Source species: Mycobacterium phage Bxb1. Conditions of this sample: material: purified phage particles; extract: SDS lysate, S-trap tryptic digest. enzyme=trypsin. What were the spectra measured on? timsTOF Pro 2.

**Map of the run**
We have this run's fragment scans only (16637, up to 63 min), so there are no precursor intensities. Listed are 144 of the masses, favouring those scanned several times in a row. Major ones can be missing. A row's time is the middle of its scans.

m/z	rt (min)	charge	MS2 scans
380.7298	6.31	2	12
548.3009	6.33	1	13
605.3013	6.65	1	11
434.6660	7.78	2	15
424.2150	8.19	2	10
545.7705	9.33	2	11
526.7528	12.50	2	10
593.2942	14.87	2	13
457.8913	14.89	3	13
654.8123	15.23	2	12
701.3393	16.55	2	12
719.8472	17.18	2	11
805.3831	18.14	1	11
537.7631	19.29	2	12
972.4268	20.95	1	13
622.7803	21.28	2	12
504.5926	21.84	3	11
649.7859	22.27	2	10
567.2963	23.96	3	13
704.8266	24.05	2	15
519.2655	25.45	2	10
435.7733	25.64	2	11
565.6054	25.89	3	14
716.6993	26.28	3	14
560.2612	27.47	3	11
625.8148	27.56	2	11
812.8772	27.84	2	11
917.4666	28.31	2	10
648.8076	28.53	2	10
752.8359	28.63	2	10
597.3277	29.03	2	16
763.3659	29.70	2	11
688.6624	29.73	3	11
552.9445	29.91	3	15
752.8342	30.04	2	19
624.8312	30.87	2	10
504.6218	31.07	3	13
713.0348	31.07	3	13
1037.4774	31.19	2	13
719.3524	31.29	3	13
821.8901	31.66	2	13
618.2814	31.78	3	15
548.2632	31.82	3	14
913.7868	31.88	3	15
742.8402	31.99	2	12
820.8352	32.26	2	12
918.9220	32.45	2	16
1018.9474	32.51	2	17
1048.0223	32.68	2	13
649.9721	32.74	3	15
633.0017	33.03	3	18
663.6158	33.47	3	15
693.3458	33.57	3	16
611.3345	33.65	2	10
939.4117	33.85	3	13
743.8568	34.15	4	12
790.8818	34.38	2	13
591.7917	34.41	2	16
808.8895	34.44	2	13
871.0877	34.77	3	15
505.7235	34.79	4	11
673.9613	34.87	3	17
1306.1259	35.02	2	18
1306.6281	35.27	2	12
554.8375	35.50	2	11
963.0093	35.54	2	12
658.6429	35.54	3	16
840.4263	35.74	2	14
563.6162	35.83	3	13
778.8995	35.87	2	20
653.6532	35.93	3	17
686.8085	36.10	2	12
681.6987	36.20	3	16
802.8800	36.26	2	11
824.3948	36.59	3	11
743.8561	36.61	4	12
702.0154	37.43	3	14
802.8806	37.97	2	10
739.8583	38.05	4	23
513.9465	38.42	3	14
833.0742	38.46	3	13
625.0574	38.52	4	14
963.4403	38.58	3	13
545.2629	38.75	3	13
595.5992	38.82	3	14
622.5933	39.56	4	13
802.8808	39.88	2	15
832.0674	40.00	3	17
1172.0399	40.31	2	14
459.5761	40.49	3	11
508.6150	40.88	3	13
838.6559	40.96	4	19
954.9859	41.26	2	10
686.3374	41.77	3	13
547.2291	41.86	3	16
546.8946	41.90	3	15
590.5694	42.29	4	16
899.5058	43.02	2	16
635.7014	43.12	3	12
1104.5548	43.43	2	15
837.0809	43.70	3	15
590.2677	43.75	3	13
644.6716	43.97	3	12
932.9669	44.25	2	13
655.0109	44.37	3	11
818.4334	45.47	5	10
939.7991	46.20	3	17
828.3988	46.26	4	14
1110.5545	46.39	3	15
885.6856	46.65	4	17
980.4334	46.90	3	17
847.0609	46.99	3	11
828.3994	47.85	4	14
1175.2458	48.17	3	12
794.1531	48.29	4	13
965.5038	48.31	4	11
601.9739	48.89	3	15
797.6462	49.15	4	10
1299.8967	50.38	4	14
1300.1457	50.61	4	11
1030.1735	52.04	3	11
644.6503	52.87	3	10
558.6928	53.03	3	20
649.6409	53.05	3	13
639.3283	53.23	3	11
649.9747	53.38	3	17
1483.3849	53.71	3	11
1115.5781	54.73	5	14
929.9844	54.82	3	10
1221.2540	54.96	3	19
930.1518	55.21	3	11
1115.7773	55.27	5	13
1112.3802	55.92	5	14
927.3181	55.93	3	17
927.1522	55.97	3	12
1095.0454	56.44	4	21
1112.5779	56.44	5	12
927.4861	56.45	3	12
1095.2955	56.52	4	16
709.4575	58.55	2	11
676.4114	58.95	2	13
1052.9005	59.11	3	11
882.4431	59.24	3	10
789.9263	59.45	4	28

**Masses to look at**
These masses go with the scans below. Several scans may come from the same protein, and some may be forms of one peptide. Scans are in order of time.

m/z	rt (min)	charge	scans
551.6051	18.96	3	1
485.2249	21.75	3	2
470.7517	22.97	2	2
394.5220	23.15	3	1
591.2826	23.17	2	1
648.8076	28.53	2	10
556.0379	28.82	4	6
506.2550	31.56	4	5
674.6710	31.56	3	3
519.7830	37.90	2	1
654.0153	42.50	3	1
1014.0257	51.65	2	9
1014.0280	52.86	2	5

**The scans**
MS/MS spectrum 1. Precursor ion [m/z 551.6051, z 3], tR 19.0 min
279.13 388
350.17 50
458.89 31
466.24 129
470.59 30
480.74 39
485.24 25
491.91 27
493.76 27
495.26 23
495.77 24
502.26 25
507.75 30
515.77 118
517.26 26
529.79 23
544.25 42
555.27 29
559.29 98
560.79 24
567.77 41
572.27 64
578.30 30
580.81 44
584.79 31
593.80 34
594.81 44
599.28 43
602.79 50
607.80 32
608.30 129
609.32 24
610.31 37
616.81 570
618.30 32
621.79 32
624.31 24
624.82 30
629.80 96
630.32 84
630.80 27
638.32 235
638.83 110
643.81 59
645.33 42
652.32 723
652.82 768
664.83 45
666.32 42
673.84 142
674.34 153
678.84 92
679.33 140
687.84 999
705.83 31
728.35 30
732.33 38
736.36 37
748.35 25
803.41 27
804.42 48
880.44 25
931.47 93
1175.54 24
Proposed peptide: AKHSHEIQVSDAAPY - very strong
Marked peaks:
- b13++, 687.84
- b12++ iso1, 652.82
- b12++, 652.32
- b11++, 616.81
- y2, 279.13
- b13-NH3++, 679.33
- b8++, 466.24
- b11-NH3++, 608.30
- b9++, 515.77
- b10++, 559.29
- b8, 931.47
- b13-H2O++, 678.84
- b12-NH3++, 643.81
- y3, 350.17
- b5-NH3, 544.25
- b14++, 736.36
- b11-H2O++, 607.80
- b7, 803.41

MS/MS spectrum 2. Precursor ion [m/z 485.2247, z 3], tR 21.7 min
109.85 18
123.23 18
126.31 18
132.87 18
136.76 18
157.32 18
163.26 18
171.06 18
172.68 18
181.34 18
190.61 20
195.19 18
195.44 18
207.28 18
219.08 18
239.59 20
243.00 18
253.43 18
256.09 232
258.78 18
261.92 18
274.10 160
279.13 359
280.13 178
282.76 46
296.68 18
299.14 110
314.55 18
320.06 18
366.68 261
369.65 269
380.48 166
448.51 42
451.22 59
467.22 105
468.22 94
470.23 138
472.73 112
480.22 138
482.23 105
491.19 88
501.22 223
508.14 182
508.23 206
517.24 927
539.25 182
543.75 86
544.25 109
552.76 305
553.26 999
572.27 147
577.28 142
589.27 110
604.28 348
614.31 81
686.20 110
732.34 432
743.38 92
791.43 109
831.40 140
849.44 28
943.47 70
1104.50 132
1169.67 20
Against scan 1, the neutral mass is about 199.14 Da lighter. The peaks in common include scan 1's y2. Shifted by that mass, divided by the ion's charge: that scan's b7 to 604.28 (b5 here), b8 to 732.34 (b6 here), b8++ to 366.68 (b6++ here), b11++ to 517.24 (b9++ here), b12++ to 552.76 (b10++ here).
Proposed peptide: HSHEIQVSDAAPY - very strong
Marked peaks:
- b9++, 517.24
- b6, 732.34
- y2, 279.13
- b5, 604.28
- b10++, 552.76
- b6++, 366.68
- internal-SDA-H2O, 256.09
- b9-H2O++, 508.23
- internal-SDA, 274.10
- b7, 831.40
- b10, 1104.50
- internal-SHEI, 467.22
- b4, 491.19
- b10-H2O++, 543.75

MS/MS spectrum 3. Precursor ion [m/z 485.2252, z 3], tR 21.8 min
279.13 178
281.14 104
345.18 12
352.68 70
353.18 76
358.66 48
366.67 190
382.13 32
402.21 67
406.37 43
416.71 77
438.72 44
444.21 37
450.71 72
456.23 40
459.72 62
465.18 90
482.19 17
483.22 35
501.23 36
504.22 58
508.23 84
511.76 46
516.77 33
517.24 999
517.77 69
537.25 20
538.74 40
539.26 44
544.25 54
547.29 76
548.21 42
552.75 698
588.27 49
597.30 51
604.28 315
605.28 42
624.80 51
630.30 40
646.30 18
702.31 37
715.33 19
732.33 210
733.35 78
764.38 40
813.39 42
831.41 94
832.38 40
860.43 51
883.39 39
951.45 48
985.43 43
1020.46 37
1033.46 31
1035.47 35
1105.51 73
Same precursor as scan 2 and at about the same time. Shared peaks include scan 2's b5, b6, b6++, b7, b9++, b10++ and y2.
Proposed peptide: HSHEIQVSDAAPY - very strong
Marked peaks:
- b9++, 517.24
- b10++, 552.75
- b5, 604.28
- b6, 732.33
- b6++, 366.67
- y2, 279.13
- b7, 831.41
- b9-H2O++, 508.23
- b8-H2O++, 450.71
- b8++, 459.72
- b11++, 588.27
- b7-H2O, 813.39
- y8-H2O, 832.38
- b9, 1033.46

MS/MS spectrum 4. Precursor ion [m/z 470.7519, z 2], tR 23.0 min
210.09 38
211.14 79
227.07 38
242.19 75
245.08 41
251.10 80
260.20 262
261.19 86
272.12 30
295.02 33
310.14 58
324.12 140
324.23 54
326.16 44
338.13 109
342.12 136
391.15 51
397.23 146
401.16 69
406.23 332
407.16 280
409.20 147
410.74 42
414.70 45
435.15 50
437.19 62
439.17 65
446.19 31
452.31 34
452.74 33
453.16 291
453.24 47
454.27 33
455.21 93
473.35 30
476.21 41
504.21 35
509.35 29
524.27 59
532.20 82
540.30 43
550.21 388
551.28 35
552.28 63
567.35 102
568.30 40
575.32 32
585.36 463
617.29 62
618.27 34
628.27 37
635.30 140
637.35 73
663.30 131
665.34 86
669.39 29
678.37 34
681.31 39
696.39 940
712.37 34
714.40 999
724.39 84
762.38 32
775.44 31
Proposed peptide: EPEDPILK - very strong
Marked peaks:
- y6, 714.40
- y6-H2O, 696.39
- y5, 585.36
- b5-H2O, 550.21
- y7++, 406.23
- b4-H2O, 453.16
- y2, 260.20
- y7-H2O++, 397.23
- b6-H2O, 663.30
- b3-H2O, 338.13
- y5-H2O, 567.35
- internal-EDPI, 455.21
- internal-PEDPIL, 665.34
- internal-PI, 211.14
- internal-PIL, 324.23
- internal-ED, 245.08
- b6, 681.31

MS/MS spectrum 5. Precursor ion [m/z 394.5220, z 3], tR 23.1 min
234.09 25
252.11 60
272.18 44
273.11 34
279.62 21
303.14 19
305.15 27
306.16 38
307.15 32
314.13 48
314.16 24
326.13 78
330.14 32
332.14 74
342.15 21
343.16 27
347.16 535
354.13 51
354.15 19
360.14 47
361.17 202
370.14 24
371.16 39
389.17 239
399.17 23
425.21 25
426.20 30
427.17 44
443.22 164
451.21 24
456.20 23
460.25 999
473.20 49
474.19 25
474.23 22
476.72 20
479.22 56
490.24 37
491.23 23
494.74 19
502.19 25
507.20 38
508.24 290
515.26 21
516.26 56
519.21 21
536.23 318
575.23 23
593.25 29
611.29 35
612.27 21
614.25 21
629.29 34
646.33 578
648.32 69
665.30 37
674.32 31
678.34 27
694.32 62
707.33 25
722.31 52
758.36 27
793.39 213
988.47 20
Proposed peptide: GHGHFWLGDR - very strong
Marked peaks:
- y4, 460.25
- y5, 646.33
- y3, 347.16
- b5, 536.23
- a5, 508.24
- b4, 389.17
- y6, 793.39
- a4, 361.17
- y4-NH3, 443.22
- internal-HGH, 332.14
- a6, 694.32
- b3, 252.11
- b6, 722.31
- b4-H2O, 371.16
- y2-NH3, 273.11
- y3-NH3, 330.14
- b3-H2O, 234.09
- internal-GHF, 342.15

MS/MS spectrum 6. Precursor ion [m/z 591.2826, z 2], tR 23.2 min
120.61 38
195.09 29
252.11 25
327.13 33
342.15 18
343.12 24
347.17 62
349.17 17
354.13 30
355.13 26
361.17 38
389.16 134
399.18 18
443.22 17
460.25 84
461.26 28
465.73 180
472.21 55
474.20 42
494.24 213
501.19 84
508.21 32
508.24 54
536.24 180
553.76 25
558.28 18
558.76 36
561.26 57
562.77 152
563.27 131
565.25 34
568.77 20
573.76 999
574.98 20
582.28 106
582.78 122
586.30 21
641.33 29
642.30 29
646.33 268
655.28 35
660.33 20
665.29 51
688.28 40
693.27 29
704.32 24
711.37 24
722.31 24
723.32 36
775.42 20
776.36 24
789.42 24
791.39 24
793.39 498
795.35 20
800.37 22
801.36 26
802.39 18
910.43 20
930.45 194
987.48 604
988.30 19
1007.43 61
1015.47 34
Same neutral mass as scan 5, at another charge and at about the same time. The peaks in common include scan 5's b3, b4, b5, b6, y3, y4, y5 and y6.
Proposed peptide: GHGHFWLGDR - very strong
Marked peaks:
- y8, 987.48
- y6, 793.39
- y5, 646.33
- y8++, 494.24
- y7, 930.45
- y7++, 465.73
- b5, 536.24
- y9++, 562.77
- b4, 389.16
- precursor-NH3++, 582.78
- precursor-H2O++, 582.28
- y4, 460.25
- y3, 347.17
- b9, 1007.43
- internal-WLGD, 472.21
- a5, 508.24
- a4, 361.17
- b2, 195.09
- b3, 252.11
- y9-H2O++, 553.76
- b6, 722.31
- y6-NH3, 776.36
- internal-GHF, 342.15
- y4-NH3, 443.22

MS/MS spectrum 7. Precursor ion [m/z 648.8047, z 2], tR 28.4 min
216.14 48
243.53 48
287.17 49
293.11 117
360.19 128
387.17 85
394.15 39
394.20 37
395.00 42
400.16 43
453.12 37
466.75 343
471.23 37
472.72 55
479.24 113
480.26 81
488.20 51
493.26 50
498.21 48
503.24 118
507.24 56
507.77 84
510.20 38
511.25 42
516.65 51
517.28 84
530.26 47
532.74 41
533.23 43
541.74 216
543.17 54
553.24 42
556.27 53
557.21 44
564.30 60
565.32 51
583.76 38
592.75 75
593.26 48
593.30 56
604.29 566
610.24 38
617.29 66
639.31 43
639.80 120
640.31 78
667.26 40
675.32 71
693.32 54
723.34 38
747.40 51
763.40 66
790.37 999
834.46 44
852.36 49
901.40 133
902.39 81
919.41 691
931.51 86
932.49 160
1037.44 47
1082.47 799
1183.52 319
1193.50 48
Proposed peptide: LTYEWTSDGPK - very strong
Marked peaks:
- y7, 790.37
- y9, 1082.47
- y8, 919.41
- y6, 604.29
- y10, 1183.52
- y9++, 541.74
- y8-H2O, 901.40
- b3-H2O, 360.19
- precursor-H2O++, 639.80
- y5, 503.24
- internal-YE, 293.11
- a4, 479.24
- y7-NH3++, 387.17
- y8-NH3, 902.39
- b4, 507.24
- b5, 693.32
- y9-H2O++, 532.74

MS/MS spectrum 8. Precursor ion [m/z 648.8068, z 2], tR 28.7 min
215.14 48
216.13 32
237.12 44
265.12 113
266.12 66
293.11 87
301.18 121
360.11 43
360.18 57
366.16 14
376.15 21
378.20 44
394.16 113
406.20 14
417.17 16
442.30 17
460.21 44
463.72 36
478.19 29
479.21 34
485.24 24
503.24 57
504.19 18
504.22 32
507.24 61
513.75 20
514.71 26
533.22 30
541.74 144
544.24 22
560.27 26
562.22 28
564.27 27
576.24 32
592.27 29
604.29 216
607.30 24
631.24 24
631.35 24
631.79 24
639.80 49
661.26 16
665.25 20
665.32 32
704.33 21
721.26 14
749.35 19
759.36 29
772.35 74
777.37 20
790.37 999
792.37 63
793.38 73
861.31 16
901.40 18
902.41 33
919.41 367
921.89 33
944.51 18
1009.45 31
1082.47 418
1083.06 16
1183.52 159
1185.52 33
Same precursor as scan 7 and at about the same time. Shared peaks include that scan's b4, y5, y6, y7, y8, y9, y9++ and y10.
Proposed peptide: LTYEWTSDGPK - very strong
Marked peaks:
- y7, 790.37
- y9, 1082.47
- y8, 919.41
- y6, 604.29
- y10, 1183.52
- y9++, 541.74
- y3, 301.18
- internal-TY, 265.12
- internal-TYE, 394.16
- internal-YE, 293.11
- y7-H2O, 772.35
- b4, 507.24
- y5, 503.24
- precursor-H2O++, 639.80
- b2, 215.14
- y8++, 460.21
- b3, 378.20
- y9-NH3++, 533.22
- y10++, 592.27
- y5-H2O, 485.24
- y8-H2O, 901.40
- internal-EWT, 417.17

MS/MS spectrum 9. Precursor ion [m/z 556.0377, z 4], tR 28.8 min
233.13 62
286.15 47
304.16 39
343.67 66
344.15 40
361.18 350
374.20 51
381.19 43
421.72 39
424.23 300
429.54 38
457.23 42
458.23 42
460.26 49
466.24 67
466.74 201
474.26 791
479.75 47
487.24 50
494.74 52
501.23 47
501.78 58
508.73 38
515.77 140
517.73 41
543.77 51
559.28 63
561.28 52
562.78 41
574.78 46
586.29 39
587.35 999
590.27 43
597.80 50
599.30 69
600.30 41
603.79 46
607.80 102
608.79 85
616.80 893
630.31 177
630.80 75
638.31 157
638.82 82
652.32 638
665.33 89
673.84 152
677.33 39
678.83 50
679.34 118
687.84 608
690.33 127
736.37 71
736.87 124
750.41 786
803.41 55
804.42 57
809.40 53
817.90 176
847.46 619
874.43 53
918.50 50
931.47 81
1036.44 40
Against scan 1, the neutral mass is about 568.33 Da heavier. The peaks in common include that scan's b8, b8++, b9++, b10++, b11++, b12++, b13++ and b14++. Shifted by that mass: that scan's y2 to 847.46 (y7 here), y3 to 918.50 (y8 here).
Proposed peptide: AKHSHEIQVSDAAPYIIGER - very strong
Marked peaks:
- y5, 587.35
- b11++, 616.80
- y4, 474.26
- y6, 750.41
- b12++, 652.32
- y7, 847.46
- b13++, 687.84
- y3, 361.18
- b4, 424.23
- b15++, 817.90
- b9++, 515.77
- b6, 690.33
- b13-NH3++, 679.34
- b11-H2O++, 607.80
- b8, 931.47
- b14++, 736.37
- b8++, 466.24
- b10++, 559.28
- b7 iso1, 804.42
- b7, 803.41
- b16++, 874.43
- b15-NH3++, 809.40
- b5, 561.28
- internal-PYI, 374.20
- b13-H2O++, 678.83
- y8, 918.50
- y2-H2O, 286.15
- y4-NH3, 457.23
- y3-NH3, 344.15
- y2, 304.16

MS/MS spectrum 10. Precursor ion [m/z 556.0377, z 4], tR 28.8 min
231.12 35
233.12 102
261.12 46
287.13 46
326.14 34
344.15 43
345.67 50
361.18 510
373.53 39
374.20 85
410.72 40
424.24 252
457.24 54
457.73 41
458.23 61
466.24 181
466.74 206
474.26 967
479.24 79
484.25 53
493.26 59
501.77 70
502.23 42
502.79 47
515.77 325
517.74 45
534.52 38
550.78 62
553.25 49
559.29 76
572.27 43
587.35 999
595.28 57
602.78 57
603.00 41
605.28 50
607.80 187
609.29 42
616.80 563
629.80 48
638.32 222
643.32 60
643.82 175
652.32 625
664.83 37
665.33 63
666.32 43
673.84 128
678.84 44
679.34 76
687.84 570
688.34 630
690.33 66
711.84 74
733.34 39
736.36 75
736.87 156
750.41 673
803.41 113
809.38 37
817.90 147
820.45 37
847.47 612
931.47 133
Same precursor as scan 9 and at about the same time. The peaks in common include scan 9's b13++, b14++, b15++, y3, y4, y5, y6 and y7.
Proposed peptide: AKHSHEIQVSDAAPYIIGER - very strong
Marked peaks:
- y5, 587.35
- y4, 474.26
- y6, 750.41
- b13++ iso1, 688.34
- b12++, 652.32
- y7, 847.47
- b13++, 687.84
- b11++, 616.80
- y3, 361.18
- b9++, 515.77
- b4, 424.24
- b8++ iso1, 466.74
- b11-H2O++, 607.80
- b8++, 466.24
- b12-NH3++, 643.82
- b15++, 817.90
- b8, 931.47
- b7, 803.41
- internal-PYI, 374.20
- b10++, 559.29
- b14++, 736.36
- b6, 690.33
- b10-NH3++, 550.78
- b12-H2O++, 643.32
- y4-NH3, 457.24
- b6++, 345.67
- y2-NH3, 287.13
- b13-H2O++, 678.84
- y3-NH3, 344.15
- b8-NH3++, 457.73
- b15-NH3++, 809.38

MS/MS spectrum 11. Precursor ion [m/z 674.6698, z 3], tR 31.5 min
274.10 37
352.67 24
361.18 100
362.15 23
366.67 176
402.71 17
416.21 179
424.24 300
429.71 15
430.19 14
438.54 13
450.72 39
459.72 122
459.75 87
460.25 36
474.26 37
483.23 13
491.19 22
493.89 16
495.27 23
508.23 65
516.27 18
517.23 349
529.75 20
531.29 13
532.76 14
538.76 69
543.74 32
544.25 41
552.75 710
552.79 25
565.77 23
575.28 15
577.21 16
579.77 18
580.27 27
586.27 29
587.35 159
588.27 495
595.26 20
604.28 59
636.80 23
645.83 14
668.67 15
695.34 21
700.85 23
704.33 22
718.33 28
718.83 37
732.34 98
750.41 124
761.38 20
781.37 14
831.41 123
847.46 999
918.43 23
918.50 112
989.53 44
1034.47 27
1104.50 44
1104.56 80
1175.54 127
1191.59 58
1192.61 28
Compared with scan 9, the neutral mass is about 199.13 Da lighter. The peaks in common include that scan's y3, y4, y5, y6, y7 and y8. Shifted by that mass, divided by the ion's charge: scan 9's b5 to 362.15 (b3 here), b6 to 491.19 (b4 here), b7 to 604.28 (b5 here), b8 to 732.34 (b6 here), b8++ to 366.67 (b6++ here).
Proposed peptide: HSHEIQVSDAAPYIIGER - very strong
Marked peaks:
- y7, 847.46
- b10++, 552.75
- b11++, 588.27
- b9++, 517.23
- y7++, 424.24
- b7++, 416.21
- b6++, 366.67
- y5, 587.35
- b11, 1175.54
- y6, 750.41
- b7, 831.41
- b8++, 459.72
- y8, 918.50
- y3, 361.18
- b6, 732.34
- y8++, 459.75
- y10, 1104.56
- b9-H2O++, 508.23
- b5, 604.28
- y11, 1191.59
- b10, 1104.50
- y9, 989.53
- b8-H2O++, 450.72
- y4, 474.26
- internal-SDA, 274.10
- b13++ iso1, 718.83
- b10-H2O++, 543.74
- b5-H2O, 586.27
- b13++, 718.33
- y10++, 552.79
- b12++, 636.80
- b8, 918.43
- b3, 362.15
- y13-H2O++, 700.85
- y9++, 495.27
- b4, 491.19
- b11-NH3++, 579.77
- precursor-H2O+++, 668.67
- internal-QVSD, 430.19
- y12++, 645.83

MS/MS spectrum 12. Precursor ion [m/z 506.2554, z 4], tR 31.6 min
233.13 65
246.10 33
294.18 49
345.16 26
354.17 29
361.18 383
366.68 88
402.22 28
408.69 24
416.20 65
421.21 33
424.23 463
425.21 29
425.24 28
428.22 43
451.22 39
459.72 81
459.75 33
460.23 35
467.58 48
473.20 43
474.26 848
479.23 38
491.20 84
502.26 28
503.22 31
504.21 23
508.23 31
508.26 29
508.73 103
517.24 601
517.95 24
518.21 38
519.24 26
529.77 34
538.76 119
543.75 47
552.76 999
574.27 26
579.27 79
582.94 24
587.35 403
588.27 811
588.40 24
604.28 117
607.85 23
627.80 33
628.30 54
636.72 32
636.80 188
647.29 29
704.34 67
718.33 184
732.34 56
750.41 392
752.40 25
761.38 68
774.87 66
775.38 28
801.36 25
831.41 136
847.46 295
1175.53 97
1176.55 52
Same neutral mass as scan 11, at another charge and at about the same time. Shared peaks include that scan's b13++, y3, y4, y5, y6, y7, y7++ and y8++.
Proposed peptide: HSHEIQVSDAAPYIIGER - very strong
Marked peaks:
- b10++, 552.76
- y4, 474.26
- b11++, 588.27
- b9++, 517.24
- y7++, 424.23
- y5, 587.35
- y6, 750.41
- y3, 361.18
- y7, 847.46
- b12++, 636.80
- b13++, 718.33
- b7, 831.41
- b5, 604.28
- b9-NH3++, 508.73
- b11, 1175.53
- b6++, 366.68
- b4, 491.20
- b8++, 459.72
- b11-H2O++, 579.27
- b14++, 774.87
- b7++, 416.20
- b6, 732.34
- b12-NH3++, 628.30
- y5++, 294.18
- b10-H2O++, 543.75
- b4-H2O, 473.20
- b13+++, 479.23
- b4++, 246.10
- y8++, 459.75
- b12-H2O++, 627.80
- b9-H2O++, 508.23
- b9+++, 345.16

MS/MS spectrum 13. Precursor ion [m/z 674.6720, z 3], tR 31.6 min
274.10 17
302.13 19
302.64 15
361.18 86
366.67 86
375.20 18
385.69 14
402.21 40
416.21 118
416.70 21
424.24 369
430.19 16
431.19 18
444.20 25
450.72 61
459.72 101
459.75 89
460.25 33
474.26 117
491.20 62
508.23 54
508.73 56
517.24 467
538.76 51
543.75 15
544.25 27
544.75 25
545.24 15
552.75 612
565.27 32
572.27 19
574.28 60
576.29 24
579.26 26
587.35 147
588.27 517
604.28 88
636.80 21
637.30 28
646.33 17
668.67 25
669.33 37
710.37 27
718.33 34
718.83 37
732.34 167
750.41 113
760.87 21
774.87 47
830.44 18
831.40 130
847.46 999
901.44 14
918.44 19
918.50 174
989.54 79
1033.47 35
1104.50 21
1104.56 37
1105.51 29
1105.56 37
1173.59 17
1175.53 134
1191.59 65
The same neutral mass as scan 12, at another charge and at about the same time. The peaks in common include scan 12's b14++, y3, y4, y5, y6, y7, y7++ and y8++.
Proposed peptide: HSHEIQVSDAAPYIIGER - very strong
Marked peaks:
- y7, 847.46
- b10++, 552.75
- b11++, 588.27
- b9++, 517.24
- y7++, 424.24
- y8, 918.50
- b6, 732.34
- y5, 587.35
- b11, 1175.53
- b7, 831.40
- b7++, 416.21
- y4, 474.26
- y6, 750.41
- b8++, 459.72
- y8++, 459.75
- b5, 604.28
- b6++, 366.67
- y3, 361.18
- y9, 989.54
- y11, 1191.59
- b4, 491.20
- b8-H2O++, 450.72
- b9-H2O++ iso1, 508.73
- b9-H2O++, 508.23
- b14++, 774.87
- b13++ iso1, 718.83
- y10, 1104.56
- y10 iso1, 1105.56
- b9, 1033.47
- b13++, 718.33
- b10 iso1, 1105.51
- b12++ iso1, 637.30
- b11-H2O++, 579.26
- a5, 576.29
- b10, 1104.50
- b12++, 636.80
- b8, 918.44
- y7-NH3, 830.44
- y11-H2O, 1173.59
- internal-SDA, 274.10
- internal-QVSD, 430.19
- b5++, 302.64
- b10-H2O++, 543.75

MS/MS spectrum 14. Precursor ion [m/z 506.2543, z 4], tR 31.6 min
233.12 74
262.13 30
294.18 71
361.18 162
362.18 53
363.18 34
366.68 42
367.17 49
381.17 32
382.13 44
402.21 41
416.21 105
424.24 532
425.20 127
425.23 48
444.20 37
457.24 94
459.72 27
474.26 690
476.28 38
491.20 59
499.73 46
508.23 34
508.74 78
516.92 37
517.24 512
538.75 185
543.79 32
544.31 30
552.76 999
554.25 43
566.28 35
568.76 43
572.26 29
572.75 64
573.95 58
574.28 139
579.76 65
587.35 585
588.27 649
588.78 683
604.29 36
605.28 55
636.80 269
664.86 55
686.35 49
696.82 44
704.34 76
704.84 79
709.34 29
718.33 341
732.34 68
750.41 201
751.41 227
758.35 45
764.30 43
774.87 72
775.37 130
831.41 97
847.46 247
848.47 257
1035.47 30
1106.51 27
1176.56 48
The same neutral mass as scan 11, at another charge and at about the same time. Recurring here: that scan's b12++, b13++, y3, y4, y5, y6, y7 and y7++.
Proposed peptide: HSHEIQVSDAAPYIIGER - very strong
Marked peaks:
- b10++, 552.76
- y4, 474.26
- b11++ iso1, 588.78
- b11++, 588.27
- y5, 587.35
- y7++, 424.24
- b9++, 517.24
- b13++, 718.33
- b12++, 636.80
- y7 iso1, 848.47
- y7, 847.46
- y6, 750.41
- y3, 361.18
- b14++ iso1, 775.37
- b7++, 416.21
- b7, 831.41
- y4-NH3, 457.24
- b14++, 774.87
- y5++, 294.18
- b6, 732.34
- b11-NH3++, 579.76
- b4, 491.20
- b6++, 366.68
- b14+++, 516.92
- b5, 604.29
- b9-H2O++, 508.23
- y10-H2O++, 543.79
- b8++, 459.72

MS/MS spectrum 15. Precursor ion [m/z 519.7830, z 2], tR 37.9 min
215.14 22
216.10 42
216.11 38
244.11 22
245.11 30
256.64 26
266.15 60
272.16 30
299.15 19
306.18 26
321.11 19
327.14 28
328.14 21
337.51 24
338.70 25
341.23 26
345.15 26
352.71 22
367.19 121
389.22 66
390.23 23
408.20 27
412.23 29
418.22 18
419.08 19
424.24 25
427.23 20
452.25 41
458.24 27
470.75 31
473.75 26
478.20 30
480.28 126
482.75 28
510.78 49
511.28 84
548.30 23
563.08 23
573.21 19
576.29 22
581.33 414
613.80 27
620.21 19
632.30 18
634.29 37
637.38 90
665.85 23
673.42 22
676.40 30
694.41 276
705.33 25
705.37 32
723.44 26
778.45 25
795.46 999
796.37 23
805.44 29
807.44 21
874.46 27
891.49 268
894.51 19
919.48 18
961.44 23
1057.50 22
Proposed peptide: GWTITIGYK - very strong
Marked peaks:
- y7, 795.46
- y5, 581.33
- y6, 694.41
- y4, 480.28
- y3, 367.19
- precursor-H2O++, 510.78
- a2, 216.11
- internal-TIG, 272.16
- y6-H2O, 676.40
- b3-H2O, 327.14
- y8-NH3++, 482.75
- b4, 458.24
- y6-H2O++, 338.70
- internal-TI, 215.14
- b2, 244.11

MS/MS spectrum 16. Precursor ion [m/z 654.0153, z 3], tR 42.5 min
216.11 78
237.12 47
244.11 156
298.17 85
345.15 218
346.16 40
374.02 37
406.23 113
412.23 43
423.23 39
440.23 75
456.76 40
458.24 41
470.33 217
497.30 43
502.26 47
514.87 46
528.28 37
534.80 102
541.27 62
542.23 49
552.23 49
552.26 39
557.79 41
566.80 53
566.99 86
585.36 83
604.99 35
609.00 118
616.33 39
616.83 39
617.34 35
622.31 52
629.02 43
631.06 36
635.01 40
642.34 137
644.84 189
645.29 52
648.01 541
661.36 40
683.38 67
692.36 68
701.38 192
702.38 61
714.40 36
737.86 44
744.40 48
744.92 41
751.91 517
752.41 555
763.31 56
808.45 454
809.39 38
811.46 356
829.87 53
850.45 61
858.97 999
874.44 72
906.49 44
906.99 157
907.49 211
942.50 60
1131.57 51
Against scan 4, the neutral mass is about 1019.53 Da heavier. Shared peaks include that scan's y5, y6 and y7++.
Proposed peptide: GWTITIGYKEPEDPILK - very strong
Marked peaks:
- y15++, 858.97
- y13++ iso1, 752.41
- precursor-H2O+++, 648.01
- y13++, 751.91
- y14++, 808.45
- y7, 811.46
- b3, 345.15
- y4, 470.33
- y12++, 701.38
- y11++, 644.84
- b2, 244.11
- y7++, 406.23
- y9++, 534.80
- y5, 585.36
- a2, 216.11
- b4-H2O, 440.23
- b8-H2O, 874.44
- b5-H2O, 541.27
- y15-NH3++, 850.45
- b10-NH3++, 566.80
- b10-H2O, 1131.57
- b9-NH3++, 502.26
- b4, 458.24
- y16+++, 635.01
- internal-PEDPI, 552.26
- y10++, 616.33
- y10++ iso1, 616.83
- y6, 714.40

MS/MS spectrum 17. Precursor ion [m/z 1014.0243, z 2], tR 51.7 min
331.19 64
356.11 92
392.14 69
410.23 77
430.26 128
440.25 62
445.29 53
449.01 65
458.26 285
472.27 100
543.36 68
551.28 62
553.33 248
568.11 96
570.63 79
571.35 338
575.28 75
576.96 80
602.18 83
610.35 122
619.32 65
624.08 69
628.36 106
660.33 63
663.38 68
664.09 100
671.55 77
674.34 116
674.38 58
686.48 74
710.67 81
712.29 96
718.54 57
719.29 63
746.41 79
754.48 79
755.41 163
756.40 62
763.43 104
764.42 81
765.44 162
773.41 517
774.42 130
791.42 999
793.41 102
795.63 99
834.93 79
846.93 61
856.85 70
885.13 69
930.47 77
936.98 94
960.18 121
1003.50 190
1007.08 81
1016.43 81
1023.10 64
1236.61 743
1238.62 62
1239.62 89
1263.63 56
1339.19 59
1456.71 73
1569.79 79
Proposed peptide: VGTTVLGYPDPYTIFVER - strong
Marked peaks:
- b8, 791.42
- y10, 1236.61
- b8-H2O, 773.41
- b6, 571.35
- b5, 458.26
- b6-H2O, 553.33
- b10, 1003.50
- a5, 430.26
- b7-H2O, 610.35
- b7, 628.36
- a8, 763.43
- y6, 764.42
- y6-H2O, 746.41
- y14++, 834.93
- y13, 1569.79
- y12, 1456.71
- y5, 663.38
- b5-H2O, 440.25
- b12, 1263.63

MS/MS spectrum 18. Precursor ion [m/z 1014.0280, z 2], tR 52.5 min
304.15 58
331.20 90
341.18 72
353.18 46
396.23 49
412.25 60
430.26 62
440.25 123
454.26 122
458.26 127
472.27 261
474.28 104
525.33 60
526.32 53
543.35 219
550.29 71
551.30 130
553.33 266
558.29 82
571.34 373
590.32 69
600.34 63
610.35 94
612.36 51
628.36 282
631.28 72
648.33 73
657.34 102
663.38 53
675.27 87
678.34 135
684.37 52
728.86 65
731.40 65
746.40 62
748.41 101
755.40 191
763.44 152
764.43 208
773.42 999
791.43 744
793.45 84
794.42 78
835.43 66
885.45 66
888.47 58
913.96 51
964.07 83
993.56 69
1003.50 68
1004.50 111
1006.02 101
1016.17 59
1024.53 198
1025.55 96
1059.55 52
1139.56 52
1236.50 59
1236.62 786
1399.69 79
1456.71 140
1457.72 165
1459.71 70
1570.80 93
Same precursor as scan 17. Shared peaks include that scan's b6, b7, b8, b10, y5, y6, y10 and y12.
Proposed peptide: VGTTVLGYPDPYTIFVER - very strong
Marked peaks:
- b8-H2O, 773.42
- y10, 1236.62
- b8, 791.43
- b6, 571.34
- b7, 628.36
- b6-H2O, 553.33
- a6, 543.35
- y6, 764.43
- y8, 1024.53
- y12 iso1, 1457.72
- y12, 1456.71
- b5, 458.26
- b5-H2O, 440.25
- b7-H2O, 610.35
- y11, 1399.69
- b4-H2O, 341.18
- y4, 550.29
- b10, 1003.50
- y15++, 885.45
- y12++, 728.86
- a5, 430.26
- b9, 888.47
- y5, 663.38
- y9, 1139.56

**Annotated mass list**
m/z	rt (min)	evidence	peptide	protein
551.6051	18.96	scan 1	AKHSHEIQVSDAAPY	Minor tail protein (Q9B096)
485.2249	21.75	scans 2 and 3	HSHEIQVSDAAPY	Minor tail protein (Q9B096)
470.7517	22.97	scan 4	EPEDPILK	Minor tail protein (Q9B096)
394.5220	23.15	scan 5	GHGHFWLGDR	Minor tail protein (Q9B096)
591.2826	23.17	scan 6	GHGHFWLGDR	Minor tail protein (Q9B096)
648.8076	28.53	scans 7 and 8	LTYEWTSDGPK	Minor tail protein (Q9B096)
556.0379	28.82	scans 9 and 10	AKHSHEIQVSDAAPYIIGER	Minor tail protein (Q9B096)
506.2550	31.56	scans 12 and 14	HSHEIQVSDAAPYIIGER	Minor tail protein (Q9B096)
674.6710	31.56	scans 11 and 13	HSHEIQVSDAAPYIIGER	Minor tail protein (Q9B096)
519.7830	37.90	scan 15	GWTITIGYK	Minor tail protein (Q9B096)
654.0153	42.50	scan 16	GWTITIGYKEPEDPILK	Minor tail protein (Q9B096)
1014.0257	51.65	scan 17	VGTTVLGYPDPYTIFVER	Minor tail protein (Q9B096)
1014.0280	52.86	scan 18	VGTTVLGYPDPYTIFVER	Minor tail protein (Q9B096)

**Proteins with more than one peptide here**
- Scans 1, 2, 3, 4, 5, 6, 7, 8, 9, 10, 11, 12, 13, 14, 15, 16, 17 and 18: 10 peptides of Minor tail protein (25, Q9B096). These scans cover residues 504-551 and 555-582 of its 600 residues.